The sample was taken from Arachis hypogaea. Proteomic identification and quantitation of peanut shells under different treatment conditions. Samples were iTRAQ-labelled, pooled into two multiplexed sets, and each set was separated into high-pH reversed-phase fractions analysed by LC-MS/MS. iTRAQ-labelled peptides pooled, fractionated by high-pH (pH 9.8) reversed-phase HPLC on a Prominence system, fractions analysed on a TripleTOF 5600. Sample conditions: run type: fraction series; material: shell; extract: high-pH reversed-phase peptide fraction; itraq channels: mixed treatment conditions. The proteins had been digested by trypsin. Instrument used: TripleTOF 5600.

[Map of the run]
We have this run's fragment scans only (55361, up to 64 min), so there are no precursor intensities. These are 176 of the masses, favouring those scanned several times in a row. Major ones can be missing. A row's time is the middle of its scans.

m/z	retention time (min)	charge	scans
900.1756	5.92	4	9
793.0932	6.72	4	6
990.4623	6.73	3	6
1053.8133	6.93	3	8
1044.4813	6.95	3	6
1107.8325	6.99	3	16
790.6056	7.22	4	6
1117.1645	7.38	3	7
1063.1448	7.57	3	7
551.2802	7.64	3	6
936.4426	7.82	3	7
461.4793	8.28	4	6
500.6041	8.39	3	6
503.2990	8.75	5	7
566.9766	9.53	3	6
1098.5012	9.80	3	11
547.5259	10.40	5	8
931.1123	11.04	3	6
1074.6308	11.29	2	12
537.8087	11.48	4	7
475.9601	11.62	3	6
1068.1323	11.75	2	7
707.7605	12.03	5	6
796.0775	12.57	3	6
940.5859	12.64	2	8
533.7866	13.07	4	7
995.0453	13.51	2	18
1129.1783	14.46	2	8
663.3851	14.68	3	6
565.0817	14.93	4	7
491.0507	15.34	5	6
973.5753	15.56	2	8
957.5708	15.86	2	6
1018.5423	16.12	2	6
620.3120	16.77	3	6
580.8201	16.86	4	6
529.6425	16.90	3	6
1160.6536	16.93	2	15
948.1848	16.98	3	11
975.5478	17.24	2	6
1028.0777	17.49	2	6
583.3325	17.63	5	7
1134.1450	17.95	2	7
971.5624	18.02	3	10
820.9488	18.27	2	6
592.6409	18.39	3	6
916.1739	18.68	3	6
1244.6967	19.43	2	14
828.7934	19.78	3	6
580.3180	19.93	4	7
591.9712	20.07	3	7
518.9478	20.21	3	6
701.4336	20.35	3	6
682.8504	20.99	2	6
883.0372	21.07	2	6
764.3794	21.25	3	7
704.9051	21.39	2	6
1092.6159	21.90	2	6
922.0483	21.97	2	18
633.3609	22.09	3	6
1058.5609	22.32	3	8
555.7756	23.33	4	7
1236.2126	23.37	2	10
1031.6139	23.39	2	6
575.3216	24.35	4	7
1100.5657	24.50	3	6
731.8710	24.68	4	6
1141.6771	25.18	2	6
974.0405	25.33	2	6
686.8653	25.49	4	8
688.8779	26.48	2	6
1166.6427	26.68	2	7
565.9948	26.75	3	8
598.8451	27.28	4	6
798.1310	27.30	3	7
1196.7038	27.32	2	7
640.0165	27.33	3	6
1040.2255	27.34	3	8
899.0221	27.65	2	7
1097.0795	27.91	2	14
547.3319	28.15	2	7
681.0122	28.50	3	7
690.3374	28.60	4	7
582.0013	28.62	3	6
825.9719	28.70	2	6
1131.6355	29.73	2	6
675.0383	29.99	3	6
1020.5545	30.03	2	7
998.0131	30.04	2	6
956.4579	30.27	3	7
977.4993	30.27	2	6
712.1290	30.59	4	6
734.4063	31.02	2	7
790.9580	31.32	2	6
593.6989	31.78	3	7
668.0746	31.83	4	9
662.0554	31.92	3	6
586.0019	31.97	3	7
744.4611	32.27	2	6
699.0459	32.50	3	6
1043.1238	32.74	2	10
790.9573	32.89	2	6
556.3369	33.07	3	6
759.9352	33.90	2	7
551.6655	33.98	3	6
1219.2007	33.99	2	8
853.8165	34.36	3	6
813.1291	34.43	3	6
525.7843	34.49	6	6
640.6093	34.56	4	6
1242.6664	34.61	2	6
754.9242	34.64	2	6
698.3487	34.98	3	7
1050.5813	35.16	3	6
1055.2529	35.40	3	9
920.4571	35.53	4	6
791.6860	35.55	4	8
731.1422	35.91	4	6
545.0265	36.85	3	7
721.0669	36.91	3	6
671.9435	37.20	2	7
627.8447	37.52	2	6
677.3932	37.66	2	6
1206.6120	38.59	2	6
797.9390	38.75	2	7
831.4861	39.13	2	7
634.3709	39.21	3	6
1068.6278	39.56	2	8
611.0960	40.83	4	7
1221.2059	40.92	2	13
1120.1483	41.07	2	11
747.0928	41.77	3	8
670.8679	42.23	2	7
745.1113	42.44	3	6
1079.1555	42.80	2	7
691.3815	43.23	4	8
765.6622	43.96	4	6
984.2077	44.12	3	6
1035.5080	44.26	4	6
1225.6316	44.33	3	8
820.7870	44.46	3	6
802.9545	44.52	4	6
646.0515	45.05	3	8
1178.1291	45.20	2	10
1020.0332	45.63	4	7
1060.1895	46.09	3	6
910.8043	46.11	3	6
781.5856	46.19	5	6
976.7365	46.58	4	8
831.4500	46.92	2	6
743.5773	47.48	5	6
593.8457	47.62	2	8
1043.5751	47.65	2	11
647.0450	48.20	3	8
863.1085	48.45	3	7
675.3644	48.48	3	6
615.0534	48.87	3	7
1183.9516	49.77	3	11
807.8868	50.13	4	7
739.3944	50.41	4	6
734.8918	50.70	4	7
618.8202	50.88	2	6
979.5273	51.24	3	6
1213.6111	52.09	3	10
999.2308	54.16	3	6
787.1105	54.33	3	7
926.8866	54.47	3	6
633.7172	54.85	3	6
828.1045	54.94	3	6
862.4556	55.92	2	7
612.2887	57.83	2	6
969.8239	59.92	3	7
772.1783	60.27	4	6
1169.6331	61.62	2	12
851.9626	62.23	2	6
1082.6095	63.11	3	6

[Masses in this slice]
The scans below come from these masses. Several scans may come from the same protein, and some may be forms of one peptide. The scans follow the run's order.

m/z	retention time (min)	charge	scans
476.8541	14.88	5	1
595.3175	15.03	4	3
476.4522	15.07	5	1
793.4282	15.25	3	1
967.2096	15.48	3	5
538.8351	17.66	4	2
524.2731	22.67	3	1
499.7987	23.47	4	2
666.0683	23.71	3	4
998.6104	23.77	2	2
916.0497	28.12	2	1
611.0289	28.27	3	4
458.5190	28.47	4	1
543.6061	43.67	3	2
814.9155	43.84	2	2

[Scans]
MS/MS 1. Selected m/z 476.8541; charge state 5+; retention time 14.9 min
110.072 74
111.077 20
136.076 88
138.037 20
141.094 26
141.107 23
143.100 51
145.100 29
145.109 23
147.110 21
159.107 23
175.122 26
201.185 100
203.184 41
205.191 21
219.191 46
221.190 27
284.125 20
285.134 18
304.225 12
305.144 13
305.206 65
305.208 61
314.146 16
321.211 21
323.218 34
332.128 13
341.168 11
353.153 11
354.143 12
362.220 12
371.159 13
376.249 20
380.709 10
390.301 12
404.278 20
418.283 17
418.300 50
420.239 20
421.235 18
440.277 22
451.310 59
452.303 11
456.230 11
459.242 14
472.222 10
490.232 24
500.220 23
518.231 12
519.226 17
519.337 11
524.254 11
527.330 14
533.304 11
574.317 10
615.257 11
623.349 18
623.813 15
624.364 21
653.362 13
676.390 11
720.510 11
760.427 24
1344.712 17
First choice: unassigned

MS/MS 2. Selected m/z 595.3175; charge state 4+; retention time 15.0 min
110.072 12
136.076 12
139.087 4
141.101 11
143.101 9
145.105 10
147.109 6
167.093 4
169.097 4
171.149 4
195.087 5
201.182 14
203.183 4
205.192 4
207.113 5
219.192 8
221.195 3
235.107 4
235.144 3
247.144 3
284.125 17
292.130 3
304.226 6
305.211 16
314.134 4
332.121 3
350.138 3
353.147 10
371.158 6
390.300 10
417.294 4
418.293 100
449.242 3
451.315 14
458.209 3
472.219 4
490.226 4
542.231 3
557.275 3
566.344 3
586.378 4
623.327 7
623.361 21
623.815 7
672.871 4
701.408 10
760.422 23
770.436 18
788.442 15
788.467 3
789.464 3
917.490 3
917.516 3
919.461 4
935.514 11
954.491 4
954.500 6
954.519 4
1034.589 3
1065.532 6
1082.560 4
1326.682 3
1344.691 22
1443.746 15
First choice: [+304.2054]-IPADSFVVYQGHHGDK[+304.2054]
Match probability: 99%
Source protein: NADH dehydrogenase [ubiquinone] iron-sulfur protein 1, mitochondrial (Ahy_B03g062966, A0A444ZVU5)
Fragment annotation:
- b1, 418.293
- y4, 760.422
- y9, 1344.691
- y3, 623.361
- b5-H2O, 770.436
- tag ion, 305.211
- b5, 788.442
- y10, 1443.746
- y1, 451.315
- immonium H, 110.072
- immonium Y, 136.076
- internal PA-CO, 141.101
- b6, 935.514
- b4, 701.408
- a1, 390.300
- y7-NH3, 1065.532
- y6, 954.500
- internal SF-CO, 207.113
- internal GH, 195.087
- internal SF, 235.107
- b3, 586.378
- y7, 1082.560
- internal PA, 169.097
- internal GH-CO, 167.093
- b7, 1034.589
- internal FV, 247.144
- y9-H2O, 1326.682
- internal YQ, 292.130
- b6-H2O, 917.490
- y5++, 449.242
- y2, 566.344

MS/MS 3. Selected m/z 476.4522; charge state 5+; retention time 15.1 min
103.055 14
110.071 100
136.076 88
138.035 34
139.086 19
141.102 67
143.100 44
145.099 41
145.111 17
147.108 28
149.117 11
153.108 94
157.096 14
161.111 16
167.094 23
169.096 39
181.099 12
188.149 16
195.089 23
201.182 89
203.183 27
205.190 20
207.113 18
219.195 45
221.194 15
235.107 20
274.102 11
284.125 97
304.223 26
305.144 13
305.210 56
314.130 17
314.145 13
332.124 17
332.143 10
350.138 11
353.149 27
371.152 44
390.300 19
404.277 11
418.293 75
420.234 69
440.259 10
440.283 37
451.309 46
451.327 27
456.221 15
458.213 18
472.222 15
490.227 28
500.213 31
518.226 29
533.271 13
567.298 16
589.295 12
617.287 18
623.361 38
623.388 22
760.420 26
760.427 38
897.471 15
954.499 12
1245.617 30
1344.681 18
The same neutral mass as scan 2, at another charge and at about the same time. Recurring here: that scan's b1, y1, y3, y4, y6 and y9.
First choice: [+304.2054]-IPADSFVVYQGHHGDK[+304.2054]
Match probability: 99%
Source protein: NADH dehydrogenase [ubiquinone] iron-sulfur protein 1, mitochondrial (Ahy_B03g062966, A0A444ZVU5)
Fragment annotation:
- immonium H, 110.071
- immonium Y, 136.076
- b1, 418.293
- tag ion, 305.210
- y1, 451.309
- internal PADS, 371.152
- y3, 623.361
- y4, 760.427
- y8, 1245.617
- a1, 390.300
- internal PADSFV, 617.287
- y9, 1344.681
- y5, 897.471
- y7-NH3++, 533.271
- y6, 954.499
- internal ADS, 274.102
- internal GHH, 332.143

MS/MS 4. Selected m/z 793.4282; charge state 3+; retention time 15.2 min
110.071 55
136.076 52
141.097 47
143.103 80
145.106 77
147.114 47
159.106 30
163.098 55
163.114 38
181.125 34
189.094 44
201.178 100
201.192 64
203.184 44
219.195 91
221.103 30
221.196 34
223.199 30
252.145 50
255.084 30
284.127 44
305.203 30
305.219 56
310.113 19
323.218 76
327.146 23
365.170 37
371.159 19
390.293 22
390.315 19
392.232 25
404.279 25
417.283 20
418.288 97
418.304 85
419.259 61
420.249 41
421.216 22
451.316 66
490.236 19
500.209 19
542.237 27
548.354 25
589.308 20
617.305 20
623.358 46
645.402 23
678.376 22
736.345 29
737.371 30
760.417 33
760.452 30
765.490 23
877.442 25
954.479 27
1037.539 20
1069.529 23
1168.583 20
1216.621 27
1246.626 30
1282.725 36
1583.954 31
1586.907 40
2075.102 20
Same neutral mass as scan 2, at another charge and at about the same time. Shared peaks include that scan's b1, y1, y3 and y4.
First choice: [+304.2054]-IPADSFVVYQGHHGDK[+304.2054]
Match probability: 90%
Source protein: NADH dehydrogenase [ubiquinone] iron-sulfur protein 1, mitochondrial (Ahy_B03g062966, A0A444ZVU5)
Fragment annotation:
- b1, 418.304
- y1, 451.316
- immonium H, 110.071
- immonium Y, 136.076
- y3, 623.358
- y4, 760.417

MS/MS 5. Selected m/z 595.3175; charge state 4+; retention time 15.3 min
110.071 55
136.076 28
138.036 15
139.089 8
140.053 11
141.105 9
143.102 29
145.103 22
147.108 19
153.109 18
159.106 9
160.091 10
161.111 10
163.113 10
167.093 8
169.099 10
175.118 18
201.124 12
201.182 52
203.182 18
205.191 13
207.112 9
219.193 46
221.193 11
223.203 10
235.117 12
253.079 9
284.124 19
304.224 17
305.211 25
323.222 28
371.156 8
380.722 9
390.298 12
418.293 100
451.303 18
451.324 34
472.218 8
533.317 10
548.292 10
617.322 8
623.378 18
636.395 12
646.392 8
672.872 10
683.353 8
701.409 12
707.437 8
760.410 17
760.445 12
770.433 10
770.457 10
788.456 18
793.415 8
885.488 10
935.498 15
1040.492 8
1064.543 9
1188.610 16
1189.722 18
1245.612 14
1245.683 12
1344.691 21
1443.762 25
Same precursor as scan 2 and at about the same time. Recurring here: scan 2's b1, b4, b5, b6, y1, y9 and y10.
First choice: [+304.2054]-IPADSFVVYQGHHGDK[+304.2054]
Match probability: 99%
Source protein: NADH dehydrogenase [ubiquinone] iron-sulfur protein 1, mitochondrial (Ahy_B03g062966, A0A444ZVU5)
Fragment annotation:
- b1, 418.293
- immonium H, 110.071
- y1, 451.324
- immonium Y, 136.076
- tag ion, 305.211
- y10, 1443.762
- y9, 1344.691
- internal PAD, 284.124
- y3, 623.378
- b5, 788.456
- b6, 935.498
- y8, 1245.612
- b4, 701.409
- a1, 390.298
- a5, 760.445
- b5-H2O, 770.433
- y7-H2O, 1064.543
- y4++, 380.722
- internal PADS, 371.156

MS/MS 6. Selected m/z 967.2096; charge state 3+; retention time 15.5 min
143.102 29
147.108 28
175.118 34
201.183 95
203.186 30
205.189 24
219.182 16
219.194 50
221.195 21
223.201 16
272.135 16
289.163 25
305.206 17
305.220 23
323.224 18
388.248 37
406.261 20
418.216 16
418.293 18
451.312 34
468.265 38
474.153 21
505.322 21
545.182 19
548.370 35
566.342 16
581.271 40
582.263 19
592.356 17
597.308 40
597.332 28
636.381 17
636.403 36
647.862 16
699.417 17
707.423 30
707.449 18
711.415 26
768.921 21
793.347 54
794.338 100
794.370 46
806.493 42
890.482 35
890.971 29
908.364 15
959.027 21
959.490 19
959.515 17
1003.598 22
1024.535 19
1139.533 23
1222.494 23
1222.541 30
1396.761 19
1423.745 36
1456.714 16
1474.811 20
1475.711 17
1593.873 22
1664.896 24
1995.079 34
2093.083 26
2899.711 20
First choice: [+304.2054]-TVVTASSLGC[+57.0215]SLPSPSPFTPK[+304.2054]R with an M+2 precursor
Match probability: 30%
Next best: [+304.2054]-LWDSSPEPVK[+304.2054]K[+304.2054]FPWNR with an M+1 precursor (15%); other (55%)
More than one sequence is compatible with the scan.
Source protein: Histidine kinase/HSP90-like ATPase domain-containing protein (Ahy_B05g076766, A0A444Z3X1), if the peptide is right
Fragment annotation (top candidate):
- y1, 175.118
- b18, 2093.083
- b14, 1664.896
- b2, 505.322
- b1, 406.261

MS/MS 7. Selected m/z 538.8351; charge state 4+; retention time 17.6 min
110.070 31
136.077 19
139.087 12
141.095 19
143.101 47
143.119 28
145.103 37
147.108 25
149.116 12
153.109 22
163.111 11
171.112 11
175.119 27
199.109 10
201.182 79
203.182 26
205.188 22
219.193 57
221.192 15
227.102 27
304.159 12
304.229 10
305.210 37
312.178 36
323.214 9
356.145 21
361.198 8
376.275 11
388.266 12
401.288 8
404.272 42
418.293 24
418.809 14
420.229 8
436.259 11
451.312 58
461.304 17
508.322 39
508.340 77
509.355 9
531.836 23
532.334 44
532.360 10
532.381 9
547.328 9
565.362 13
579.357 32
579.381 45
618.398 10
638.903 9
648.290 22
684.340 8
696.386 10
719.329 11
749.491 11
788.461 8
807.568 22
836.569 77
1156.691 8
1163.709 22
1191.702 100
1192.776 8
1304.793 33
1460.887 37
First choice: [+304.2054]-VK[+304.2054]PEEIVGIAGK[+304.2054]
Match probability: 99%
Source protein: a variant or close relative of NADH dehydrogenase [ubiquinone] iron-sulfur protein 1, mitochondrial (Ahy_B03g062966, A0A444ZVU5)
Fragment annotation:
- b5, 1191.702
- b2, 836.569
- y2, 508.340
- y1, 451.312
- y3, 579.381
- b1, 404.272
- tag ion, 305.210
- b8, 1460.887
- b6, 1304.793
- b4++, 531.836
- a5, 1163.709
- internal PEE, 356.145
- y5, 749.491

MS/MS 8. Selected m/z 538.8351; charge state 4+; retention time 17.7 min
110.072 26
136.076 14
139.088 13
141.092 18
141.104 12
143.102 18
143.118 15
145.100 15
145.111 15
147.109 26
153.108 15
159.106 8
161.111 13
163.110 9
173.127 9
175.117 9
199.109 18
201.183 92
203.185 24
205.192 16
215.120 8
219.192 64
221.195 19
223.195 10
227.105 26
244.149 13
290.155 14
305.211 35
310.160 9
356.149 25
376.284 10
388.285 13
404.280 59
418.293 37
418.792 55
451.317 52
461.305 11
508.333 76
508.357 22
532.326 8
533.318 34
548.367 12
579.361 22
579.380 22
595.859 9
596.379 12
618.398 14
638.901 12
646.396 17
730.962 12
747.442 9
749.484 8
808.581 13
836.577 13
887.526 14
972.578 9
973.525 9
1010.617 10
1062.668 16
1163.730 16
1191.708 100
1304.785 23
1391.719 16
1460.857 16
The same precursor as scan 7 and at about the same time. Shared peaks include that scan's b1, b2, b5, b6, y1, y2, y3 and y5.
First choice: [+304.2054]-VK[+304.2054]PEEIVGIAGK[+304.2054]
Match probability: 99%
Source protein: a variant or close relative of NADH dehydrogenase [ubiquinone] iron-sulfur protein 1, mitochondrial (Ahy_B03g062966, A0A444ZVU5)
Fragment annotation:
- b5, 1191.708
- y2, 508.333
- b1, 404.280
- b2++, 418.792
- y1, 451.317
- tag ion, 305.211
- b6, 1304.785
- y3, 579.380
- b4, 1062.668
- a2, 808.581
- b2, 836.577
- b8++, 730.962
- a1, 376.284
- y5, 749.484

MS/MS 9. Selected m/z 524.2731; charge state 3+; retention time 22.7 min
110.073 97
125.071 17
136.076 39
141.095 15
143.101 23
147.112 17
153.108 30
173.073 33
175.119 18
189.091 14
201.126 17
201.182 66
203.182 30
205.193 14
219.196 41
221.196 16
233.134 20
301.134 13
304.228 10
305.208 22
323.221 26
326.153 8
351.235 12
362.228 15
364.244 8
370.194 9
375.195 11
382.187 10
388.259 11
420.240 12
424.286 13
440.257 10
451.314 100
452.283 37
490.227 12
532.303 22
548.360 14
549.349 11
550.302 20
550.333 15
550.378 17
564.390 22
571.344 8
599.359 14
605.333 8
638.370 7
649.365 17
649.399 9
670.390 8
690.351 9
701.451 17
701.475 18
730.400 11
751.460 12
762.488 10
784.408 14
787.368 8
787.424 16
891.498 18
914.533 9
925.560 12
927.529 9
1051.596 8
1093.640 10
First choice: [+304.2054]-FFANPTVDAER
Match probability: 80%
Next best: other (20%)
Source protein: ATP synthase delta chain (Ahy_A01g002365, A0A445EQV2), if the peptide is right
Fragment annotation:
- b1, 452.283
- y1, 175.119
- b2, 599.359
- a1, 424.286
- y4, 490.227
- y3, 375.195
- y6, 690.351
- a2, 571.344
- b3, 670.390

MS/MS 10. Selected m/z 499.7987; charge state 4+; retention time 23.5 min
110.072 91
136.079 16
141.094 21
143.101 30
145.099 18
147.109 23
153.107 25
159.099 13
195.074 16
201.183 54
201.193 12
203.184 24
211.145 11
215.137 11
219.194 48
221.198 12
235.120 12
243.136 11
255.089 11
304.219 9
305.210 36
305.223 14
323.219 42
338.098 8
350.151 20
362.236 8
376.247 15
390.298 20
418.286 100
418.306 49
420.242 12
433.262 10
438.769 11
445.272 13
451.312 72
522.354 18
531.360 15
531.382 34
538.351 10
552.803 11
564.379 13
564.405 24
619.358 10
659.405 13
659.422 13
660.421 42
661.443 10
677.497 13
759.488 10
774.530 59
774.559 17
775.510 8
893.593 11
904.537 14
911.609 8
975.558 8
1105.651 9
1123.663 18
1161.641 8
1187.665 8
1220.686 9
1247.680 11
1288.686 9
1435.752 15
First choice: [+304.2054]-ILEVNPDHPIIK[+304.2054]
Match probability: 99%
Source protein: Histidine kinase/HSP90-like ATPase domain-containing protein (Ahy_B05g076766, A0A444Z3X1)
Fragment annotation:
- immonium H, 110.072
- y1, 451.312
- y4, 774.530
- b3, 660.421
- tag ion, 305.210
- b2, 531.382
- y2, 564.405
- a1, 390.298
- y7, 1123.663
- y3, 677.497
- b4, 759.488
- y8++, 619.358
- y8-NH3, 1220.686
- y7-H2O, 1105.651
- y5, 911.609

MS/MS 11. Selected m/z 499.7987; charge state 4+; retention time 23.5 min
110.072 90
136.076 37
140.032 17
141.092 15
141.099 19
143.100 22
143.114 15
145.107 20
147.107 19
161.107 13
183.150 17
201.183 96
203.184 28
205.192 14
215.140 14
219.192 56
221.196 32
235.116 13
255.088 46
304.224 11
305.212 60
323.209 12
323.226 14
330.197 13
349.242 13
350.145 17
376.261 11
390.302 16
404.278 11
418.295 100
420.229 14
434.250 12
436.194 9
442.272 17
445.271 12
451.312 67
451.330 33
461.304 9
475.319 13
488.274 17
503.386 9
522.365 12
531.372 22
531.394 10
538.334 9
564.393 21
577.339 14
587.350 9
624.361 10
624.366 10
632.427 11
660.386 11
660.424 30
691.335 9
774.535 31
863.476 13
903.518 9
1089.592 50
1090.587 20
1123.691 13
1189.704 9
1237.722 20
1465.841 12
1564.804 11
The same precursor as scan 10 and at about the same time. Recurring here: scan 10's b2, b3, y1, y2 and y4.
First choice: [+304.2054]-ILEVNPDHPIIK[+304.2054]
Match probability: 99%
Source protein: Histidine kinase/HSP90-like ATPase domain-containing protein (Ahy_B05g076766, A0A444Z3X1)
Fragment annotation:
- b1, 418.295
- immonium H, 110.072
- y1, 451.312
- tag ion, 305.212
- y4, 774.535
- b3, 660.424
- b2, 531.372
- y2, 564.393
- y8, 1237.722
- internal PDH, 350.145
- a1, 390.302
- y7, 1123.691
- y10, 1465.841
- a3, 632.427
- y9-NH3++, 660.386
- a2, 503.386

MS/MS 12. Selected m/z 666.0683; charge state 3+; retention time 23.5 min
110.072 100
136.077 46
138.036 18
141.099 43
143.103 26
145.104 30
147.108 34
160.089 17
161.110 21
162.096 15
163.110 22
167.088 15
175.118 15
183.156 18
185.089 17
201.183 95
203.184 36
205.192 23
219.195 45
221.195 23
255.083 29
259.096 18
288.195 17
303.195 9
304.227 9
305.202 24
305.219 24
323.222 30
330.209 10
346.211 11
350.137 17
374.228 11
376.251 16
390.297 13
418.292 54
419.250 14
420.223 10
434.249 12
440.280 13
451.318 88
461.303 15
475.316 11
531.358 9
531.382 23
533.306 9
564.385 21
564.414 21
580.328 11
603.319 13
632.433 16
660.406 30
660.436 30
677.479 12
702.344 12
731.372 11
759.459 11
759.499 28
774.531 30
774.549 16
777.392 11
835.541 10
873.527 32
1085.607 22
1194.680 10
Same neutral mass as scan 10, at another charge and at about the same time. Recurring here: that scan's b2, b3, b4, y1 and y4.
First choice: [+304.2054]-ILEVNPDHPIIK[+304.2054]
Match probability: 99%
Source protein: Histidine kinase/HSP90-like ATPase domain-containing protein (Ahy_B05g076766, A0A444Z3X1)
Fragment annotation:
- immonium H, 110.072
- y1, 451.318
- b1, 418.292
- b5, 873.527
- b3, 660.436
- y4, 774.531
- parent-NH3+++, 660.406
- b4, 759.499
- b2, 531.382
- b7, 1085.607
- a3, 632.433
- b8-NH3++, 603.319
- a1, 390.297
- y3, 677.479

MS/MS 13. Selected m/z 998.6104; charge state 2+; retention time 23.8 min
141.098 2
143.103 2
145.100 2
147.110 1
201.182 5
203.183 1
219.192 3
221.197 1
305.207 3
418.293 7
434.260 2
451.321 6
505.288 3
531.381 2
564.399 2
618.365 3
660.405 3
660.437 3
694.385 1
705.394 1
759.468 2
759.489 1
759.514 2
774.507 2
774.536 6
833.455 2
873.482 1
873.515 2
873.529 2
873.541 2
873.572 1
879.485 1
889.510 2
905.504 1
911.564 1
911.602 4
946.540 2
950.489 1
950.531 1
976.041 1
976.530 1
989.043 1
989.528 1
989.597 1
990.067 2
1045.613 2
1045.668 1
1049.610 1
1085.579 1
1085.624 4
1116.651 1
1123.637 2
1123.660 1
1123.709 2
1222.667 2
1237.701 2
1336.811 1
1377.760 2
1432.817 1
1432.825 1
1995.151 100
Same neutral mass as scan 12, in a different charge state and at about the same time. Shared peaks include that scan's b1, b2, b4, b5, b7, y1 and y4.
First choice: [+304.2054]-ILEVNPDHPIIK[+304.2054]
Match probability: 99%
Source protein: Histidine kinase/HSP90-like ATPase domain-containing protein (Ahy_B05g076766, A0A444Z3X1)
Fragment annotation:
- b1, 418.293
- y1, 451.321
- y4, 774.536
- y5, 911.602
- b7, 1085.624
- b2, 531.381
- y8, 1237.701
- y2, 564.399
- b8, 1222.667
- b5, 873.529
- b4, 759.489
- y7, 1123.660
- b10, 1432.817
- y9, 1336.811
- parent-H2O++, 989.597

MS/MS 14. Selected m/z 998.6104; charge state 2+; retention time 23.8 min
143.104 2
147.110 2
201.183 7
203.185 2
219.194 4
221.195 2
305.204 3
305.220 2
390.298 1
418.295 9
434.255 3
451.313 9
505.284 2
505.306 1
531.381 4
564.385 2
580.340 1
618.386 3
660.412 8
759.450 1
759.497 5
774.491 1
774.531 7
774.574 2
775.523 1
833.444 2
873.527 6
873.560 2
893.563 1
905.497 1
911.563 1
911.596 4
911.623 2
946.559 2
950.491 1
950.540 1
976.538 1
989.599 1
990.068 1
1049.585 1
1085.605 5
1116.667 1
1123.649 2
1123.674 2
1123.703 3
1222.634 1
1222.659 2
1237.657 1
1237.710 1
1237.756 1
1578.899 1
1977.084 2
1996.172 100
Same precursor as scan 13 and at about the same time. Shared peaks include that scan's b5, b7, b8, y1, y4, y5, y7 and y8.
First choice: [+304.2054]-ILEVNPDHPIIK[+304.2054]
Match probability: 99%
Source protein: Histidine kinase/HSP90-like ATPase domain-containing protein (Ahy_B05g076766, A0A444Z3X1)
Fragment annotation:
- y1, 451.313
- b1, 418.295
- b3, 660.412
- y4, 774.531
- b5, 873.527
- b7, 1085.605
- b4, 759.497
- b2, 531.381
- y5, 911.596
- y7, 1123.674
- b8, 1222.659
- y8, 1237.710
- y6-NH3++, 505.306
- a1, 390.298
- parent-H2O++, 989.599
- y11, 1578.899
- parent-NH3++, 990.068

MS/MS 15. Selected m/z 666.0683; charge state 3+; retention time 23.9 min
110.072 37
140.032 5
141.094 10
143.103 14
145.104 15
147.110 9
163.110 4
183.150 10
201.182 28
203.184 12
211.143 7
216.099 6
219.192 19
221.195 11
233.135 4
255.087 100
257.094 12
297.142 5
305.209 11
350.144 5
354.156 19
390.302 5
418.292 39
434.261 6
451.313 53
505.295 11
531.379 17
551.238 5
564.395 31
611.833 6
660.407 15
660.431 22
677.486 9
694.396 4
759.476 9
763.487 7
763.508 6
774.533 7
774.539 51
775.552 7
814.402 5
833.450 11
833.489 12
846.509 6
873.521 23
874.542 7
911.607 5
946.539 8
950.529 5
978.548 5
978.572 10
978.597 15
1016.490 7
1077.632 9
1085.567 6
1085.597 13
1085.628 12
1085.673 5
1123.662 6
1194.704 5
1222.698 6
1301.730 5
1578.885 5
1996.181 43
Same precursor as scan 12 and at about the same time. Shared peaks include scan 12's b1, b2, b3, b5, b7, y1, y3 and y4.
First choice: [+304.2054]-ILEVNPDHPIIK[+304.2054]
Match probability: 99%
Source protein: Histidine kinase/HSP90-like ATPase domain-containing protein (Ahy_B05g076766, A0A444Z3X1)
Fragment annotation:
- y1, 451.313
- y4, 774.539
- parent, 1996.181
- b1, 418.292
- immonium H, 110.072
- y2, 564.395
- b5, 873.521
- b3, 660.431
- b2, 531.379
- parent-NH3+++, 660.407
- b7, 1085.628
- tag ion, 305.209
- y6-NH3++, 505.295
- b4, 759.476
- y3, 677.486
- b8++, 611.833
- y7, 1123.662
- internal PDH, 350.144
- y11, 1578.885
- a1, 390.302
- b9-H2O, 1301.730
- y5, 911.607

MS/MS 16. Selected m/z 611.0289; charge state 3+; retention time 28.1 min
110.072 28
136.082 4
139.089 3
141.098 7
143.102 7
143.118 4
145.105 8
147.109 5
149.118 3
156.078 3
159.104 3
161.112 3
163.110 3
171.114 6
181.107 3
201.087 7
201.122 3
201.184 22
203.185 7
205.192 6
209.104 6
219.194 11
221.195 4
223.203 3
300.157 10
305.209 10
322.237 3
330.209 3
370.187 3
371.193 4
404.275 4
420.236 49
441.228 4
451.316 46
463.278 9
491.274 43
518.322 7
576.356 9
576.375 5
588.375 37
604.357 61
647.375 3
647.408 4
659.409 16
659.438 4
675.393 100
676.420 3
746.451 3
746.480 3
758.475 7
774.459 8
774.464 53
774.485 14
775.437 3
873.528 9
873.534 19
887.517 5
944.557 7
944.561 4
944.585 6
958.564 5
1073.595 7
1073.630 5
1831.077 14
First choice: [+304.2054]-DALAVVAEVAHK[+304.2054]
Match probability: 99%
Source protein: NADH dehydrogenase [ubiquinone] iron-sulfur protein 1, mitochondrial (Ahy_B03g062966, A0A444ZVU5)
Fragment annotation:
- b4, 675.393
- b3, 604.357
- b5, 774.464
- b1, 420.236
- y1, 451.316
- b2, 491.274
- y2, 588.375
- immonium H, 110.072
- b6, 873.534
- y3, 659.409
- parent, 1831.077
- tag ion, 305.209
- a2, 463.278
- a3, 576.356
- y4, 758.475
- internal AE, 201.087
- b8, 1073.595
- internal AH, 209.104
- y6, 958.564
- y5, 887.517
- b7, 944.561
- internal AEVA, 371.193
- y3++, 330.209
- internal AH-CO, 181.107

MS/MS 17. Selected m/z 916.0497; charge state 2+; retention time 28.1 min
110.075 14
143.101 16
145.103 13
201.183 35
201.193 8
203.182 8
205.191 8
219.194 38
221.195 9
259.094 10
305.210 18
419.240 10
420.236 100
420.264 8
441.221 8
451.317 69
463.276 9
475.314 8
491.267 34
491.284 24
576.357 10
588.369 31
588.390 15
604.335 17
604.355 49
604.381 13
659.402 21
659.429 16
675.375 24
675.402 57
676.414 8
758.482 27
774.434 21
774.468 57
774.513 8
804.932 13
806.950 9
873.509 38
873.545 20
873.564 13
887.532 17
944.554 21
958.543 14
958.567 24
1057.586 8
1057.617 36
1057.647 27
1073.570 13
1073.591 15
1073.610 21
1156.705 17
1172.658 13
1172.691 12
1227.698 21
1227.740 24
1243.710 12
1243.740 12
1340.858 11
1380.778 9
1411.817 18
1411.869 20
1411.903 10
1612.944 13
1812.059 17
Same neutral mass as scan 16, at another charge and at about the same time. Recurring here: that scan's b7, b8, y1, y2, y3, y4, y5 and y6.
First choice: [+304.2054]-DALAVVAEVAHK[+304.2054]
Match probability: 99%
Source protein: NADH dehydrogenase [ubiquinone] iron-sulfur protein 1, mitochondrial (Ahy_B03g062966, A0A444ZVU5)
Fragment annotation:
- b1, 420.236
- y1, 451.317
- b5, 774.468
- b4, 675.402
- b3, 604.355
- y7, 1057.617
- y2, 588.369
- y4, 758.482
- y9, 1227.740
- y6, 958.567
- b2, 491.284
- y3, 659.402
- b7, 944.554
- b8, 1073.610
- y11, 1411.869
- b6, 873.545
- tag ion, 305.210
- y8, 1156.705
- y5, 887.532
- b10, 1243.710
- b9, 1172.691
- a3, 576.357
- b11, 1380.778
- a2, 463.276

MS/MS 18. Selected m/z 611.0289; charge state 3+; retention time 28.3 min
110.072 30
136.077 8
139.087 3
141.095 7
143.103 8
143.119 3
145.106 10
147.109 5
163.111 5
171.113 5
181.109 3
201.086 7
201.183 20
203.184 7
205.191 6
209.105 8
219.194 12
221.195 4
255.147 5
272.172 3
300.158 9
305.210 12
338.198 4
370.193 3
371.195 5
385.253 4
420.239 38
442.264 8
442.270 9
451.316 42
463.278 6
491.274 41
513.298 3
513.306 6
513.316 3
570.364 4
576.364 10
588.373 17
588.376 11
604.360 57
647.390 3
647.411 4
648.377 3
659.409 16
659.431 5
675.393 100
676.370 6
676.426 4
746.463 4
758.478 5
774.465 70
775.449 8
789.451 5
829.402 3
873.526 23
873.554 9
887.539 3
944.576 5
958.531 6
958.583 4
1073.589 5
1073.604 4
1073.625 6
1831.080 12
Same precursor as scan 16 and at about the same time. Recurring here: that scan's b5, b6, b7, b8, y1, y2, y3 and y4.
First choice: [+304.2054]-DALAVVAEVAHK[+304.2054]
Match probability: 99%
Source protein: NADH dehydrogenase [ubiquinone] iron-sulfur protein 1, mitochondrial (Ahy_B03g062966, A0A444ZVU5)
Fragment annotation:
- b4, 675.393
- b5, 774.465
- b3, 604.360
- y1, 451.316
- b2, 491.274
- b1, 420.239
- immonium H, 110.072
- b6, 873.526
- y3, 659.409
- tag ion, 305.210
- parent, 1831.080
- y2, 588.376
- a3, 576.364
- internal AE, 201.086
- a2, 463.278
- y4, 758.478
- internal AV, 171.113
- b7, 944.576
- a5, 746.463
- b8, 1073.604
- y2-H2O, 570.364
- y5, 887.539
- internal AV-CO, 143.119

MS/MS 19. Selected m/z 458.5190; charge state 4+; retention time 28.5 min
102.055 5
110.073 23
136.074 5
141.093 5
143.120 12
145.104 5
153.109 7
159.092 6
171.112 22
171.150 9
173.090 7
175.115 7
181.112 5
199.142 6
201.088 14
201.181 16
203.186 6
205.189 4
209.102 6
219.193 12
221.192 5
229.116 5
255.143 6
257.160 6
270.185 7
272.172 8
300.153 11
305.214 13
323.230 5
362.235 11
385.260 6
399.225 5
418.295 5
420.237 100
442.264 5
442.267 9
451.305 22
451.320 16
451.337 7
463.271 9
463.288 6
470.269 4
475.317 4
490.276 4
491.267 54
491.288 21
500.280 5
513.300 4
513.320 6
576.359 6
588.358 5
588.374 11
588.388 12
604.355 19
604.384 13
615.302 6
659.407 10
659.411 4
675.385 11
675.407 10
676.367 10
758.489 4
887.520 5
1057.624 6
Same neutral mass as scan 16, in a different charge state and at about the same time. Shared peaks include scan 16's b2, b3, b4, y1, y2, y3, y4 and y5.
First choice: [+304.2054]-DALAVVAEVAHK[+304.2054]
Match probability: 99%
Source protein: NADH dehydrogenase [ubiquinone] iron-sulfur protein 1, mitochondrial (Ahy_B03g062966, A0A444ZVU5)
Fragment annotation:
- b1, 420.237
- b2, 491.267
- immonium H, 110.073
- b3, 604.355
- y1, 451.320
- tag ion, 305.214
- y2, 588.374
- internal VAE, 300.153
- b4, 675.407
- a3, 576.359
- a2, 463.288
- y7, 1057.624
- y5, 887.520
- immonium E, 102.055
- internal VVAE, 399.225
- y4, 758.489
- y3, 659.411

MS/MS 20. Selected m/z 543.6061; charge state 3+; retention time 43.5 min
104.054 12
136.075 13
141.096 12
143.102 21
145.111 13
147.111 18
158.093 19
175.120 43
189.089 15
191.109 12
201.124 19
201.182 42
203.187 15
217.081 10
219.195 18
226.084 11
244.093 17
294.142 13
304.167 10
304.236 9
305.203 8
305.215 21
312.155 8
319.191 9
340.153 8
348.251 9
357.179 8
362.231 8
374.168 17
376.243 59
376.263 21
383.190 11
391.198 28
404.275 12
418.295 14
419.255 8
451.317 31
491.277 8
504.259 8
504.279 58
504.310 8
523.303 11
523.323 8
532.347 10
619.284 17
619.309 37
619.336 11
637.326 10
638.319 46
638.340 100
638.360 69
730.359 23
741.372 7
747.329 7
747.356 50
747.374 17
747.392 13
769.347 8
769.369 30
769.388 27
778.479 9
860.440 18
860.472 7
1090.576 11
First choice: [+304.2054]-AFDMIQDLSER
Match probability: 99%
Source protein: Histidine kinase/HSP90-like ATPase domain-containing protein (Ahy_B05g076766, A0A444Z3X1)
Fragment annotation:
- b3, 638.340
- b1, 376.243
- y4, 504.279
- y6, 747.356
- y1, 175.120
- y5, 619.309
- y3, 391.198
- b4, 769.388
- tag ion, 305.215
- y1-NH3, 158.093
- y7, 860.440
- y3-NH3, 374.168
- immonium M, 104.054
- y2, 304.167
- a1, 348.251
- internal IQD, 357.179
- b2, 523.323

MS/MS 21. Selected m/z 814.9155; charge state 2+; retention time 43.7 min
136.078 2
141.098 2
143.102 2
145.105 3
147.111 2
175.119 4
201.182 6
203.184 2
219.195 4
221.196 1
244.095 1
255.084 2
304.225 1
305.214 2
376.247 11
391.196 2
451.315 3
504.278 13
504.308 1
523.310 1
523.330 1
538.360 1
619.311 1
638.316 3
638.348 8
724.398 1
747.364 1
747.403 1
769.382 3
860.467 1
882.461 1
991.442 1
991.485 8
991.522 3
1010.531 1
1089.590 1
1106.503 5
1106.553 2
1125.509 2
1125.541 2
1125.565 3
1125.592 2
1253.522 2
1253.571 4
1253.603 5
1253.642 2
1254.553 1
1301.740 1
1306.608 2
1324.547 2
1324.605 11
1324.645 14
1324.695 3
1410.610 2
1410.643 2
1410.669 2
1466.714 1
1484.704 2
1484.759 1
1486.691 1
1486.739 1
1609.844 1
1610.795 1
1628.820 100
The same neutral mass as scan 20, at another charge and at about the same time. The peaks in common include that scan's b2, b3, b4, y1, y3, y4, y5 and y6.
First choice: [+304.2054]-AFDMIQDLSER
Match probability: 99%
Source protein: Histidine kinase/HSP90-like ATPase domain-containing protein (Ahy_B05g076766, A0A444Z3X1)
Fragment annotation:
- parent, 1628.820
- y4, 504.278
- b1, 376.247
- y8, 991.485
- b3, 638.348
- y9, 1106.503
- y1, 175.119
- y10, 1253.571
- b4, 769.382
- b7, 1125.565
- tag ion, 305.214
- y3, 391.196
- y5, 619.311
- b5, 882.461
- b2, 523.310
- y6, 747.364
- b6, 1010.531

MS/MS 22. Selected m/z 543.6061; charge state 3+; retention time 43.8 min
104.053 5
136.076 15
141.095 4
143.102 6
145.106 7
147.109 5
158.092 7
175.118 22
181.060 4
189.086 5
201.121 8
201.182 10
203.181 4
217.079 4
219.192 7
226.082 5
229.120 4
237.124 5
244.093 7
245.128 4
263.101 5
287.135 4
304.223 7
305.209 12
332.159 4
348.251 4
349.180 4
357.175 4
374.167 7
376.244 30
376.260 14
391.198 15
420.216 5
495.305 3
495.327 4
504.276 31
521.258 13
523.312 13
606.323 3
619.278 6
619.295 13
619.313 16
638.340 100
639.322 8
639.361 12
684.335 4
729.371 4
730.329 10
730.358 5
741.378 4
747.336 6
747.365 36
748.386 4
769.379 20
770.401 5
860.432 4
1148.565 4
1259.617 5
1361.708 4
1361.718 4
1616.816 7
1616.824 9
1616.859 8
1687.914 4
Same precursor as scan 20 and at about the same time. Recurring here: that scan's b3, b4, y1, y3, y4, y5, y6 and y7.
First choice: [+304.2054]-AFDMIQDLSER
Match probability: 99%
Source protein: Histidine kinase/HSP90-like ATPase domain-containing protein (Ahy_B05g076766, A0A444Z3X1)
Fragment annotation:
- b3, 638.340
- y6, 747.365
- y4, 504.276
- b1, 376.244
- y1, 175.118
- b4, 769.379
- y5, 619.313
- y3, 391.198
- b2, 523.312
- tag ion, 305.209
- y6-NH3, 730.329
- internal LS, 201.121
- internal QD, 244.093
- y1-NH3, 158.092
- y3-NH3, 374.167
- internal FD, 263.101
- immonium M, 104.053
- internal SE-CO, 189.086
- internal IQD, 357.175
- internal SE, 217.079
- y2-NH3, 287.135
- a1, 348.251
- y7, 860.432
- a2, 495.327

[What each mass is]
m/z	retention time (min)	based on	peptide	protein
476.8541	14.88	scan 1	unknown	-
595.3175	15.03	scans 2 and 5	[+304.2054]-IPADSFVVYQGHHGDK[+304.2054]	NADH dehydrogenase [ubiquinone] iron-sulfur protein 1, mitochondrial (A0A444ZVU5)
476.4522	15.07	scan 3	[+304.2054]-IPADSFVVYQGHHGDK[+304.2054]	NADH dehydrogenase [ubiquinone] iron-sulfur protein 1, mitochondrial (A0A444ZVU5)
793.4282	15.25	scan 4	[+304.2054]-IPADSFVVYQGHHGDK[+304.2054]	NADH dehydrogenase [ubiquinone] iron-sulfur protein 1, mitochondrial (A0A444ZVU5)
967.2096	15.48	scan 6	[+304.2054]-TVVTASSLGC[+57.0215]SLPSPSPFTPK[+304.2054]R with an M+2 precursor (only a guess)	Histidine kinase/HSP90-like ATPase domain-containing protein (A0A444Z3X1), if the peptide is right
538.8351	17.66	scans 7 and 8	[+304.2054]-VK[+304.2054]PEEIVGIAGK[+304.2054]	a variant or close relative of NADH dehydrogenase [ubiquinone] iron-sulfur protein 1, mitochondrial (A0A444ZVU5)
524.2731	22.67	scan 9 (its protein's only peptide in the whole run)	[+304.2054]-FFANPTVDAER (uncertain)	ATP synthase delta chain (A0A445EQV2), if the peptide is right (rests on one peptide)
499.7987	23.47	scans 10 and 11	[+304.2054]-ILEVNPDHPIIK[+304.2054]	Histidine kinase/HSP90-like ATPase domain-containing protein (A0A444Z3X1)
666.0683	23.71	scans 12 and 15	[+304.2054]-ILEVNPDHPIIK[+304.2054]	Histidine kinase/HSP90-like ATPase domain-containing protein (A0A444Z3X1)
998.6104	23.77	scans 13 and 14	[+304.2054]-ILEVNPDHPIIK[+304.2054]	Histidine kinase/HSP90-like ATPase domain-containing protein (A0A444Z3X1)
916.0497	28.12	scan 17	[+304.2054]-DALAVVAEVAHK[+304.2054]	NADH dehydrogenase [ubiquinone] iron-sulfur protein 1, mitochondrial (A0A444ZVU5)
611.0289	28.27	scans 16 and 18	[+304.2054]-DALAVVAEVAHK[+304.2054]	NADH dehydrogenase [ubiquinone] iron-sulfur protein 1, mitochondrial (A0A444ZVU5)
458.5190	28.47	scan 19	[+304.2054]-DALAVVAEVAHK[+304.2054]	NADH dehydrogenase [ubiquinone] iron-sulfur protein 1, mitochondrial (A0A444ZVU5)
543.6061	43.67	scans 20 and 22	[+304.2054]-AFDMIQDLSER	Histidine kinase/HSP90-like ATPase domain-containing protein (A0A444Z3X1)
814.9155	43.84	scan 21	[+304.2054]-AFDMIQDLSER	Histidine kinase/HSP90-like ATPase domain-containing protein (A0A444Z3X1)

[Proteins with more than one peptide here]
- Scans 2, 3, 4, 5, 7, 8, 16, 17, 18 and 19: 3 peptides of NADH dehydrogenase [ubiquinone] iron-sulfur protein 1, mitochondrial (Ahy_B03g062966, A0A444ZVU5) or of its close relatives.
- Scans 10, 11, 12, 13, 14, 15, 20, 21 and 22: 2 peptides of Histidine kinase/HSP90-like ATPase domain-containing protein (Ahy_B05g076766, A0A444Z3X1). These scans cover residues 474-484 and 687-698 of its 800 residues. Scan 6 may belong here too.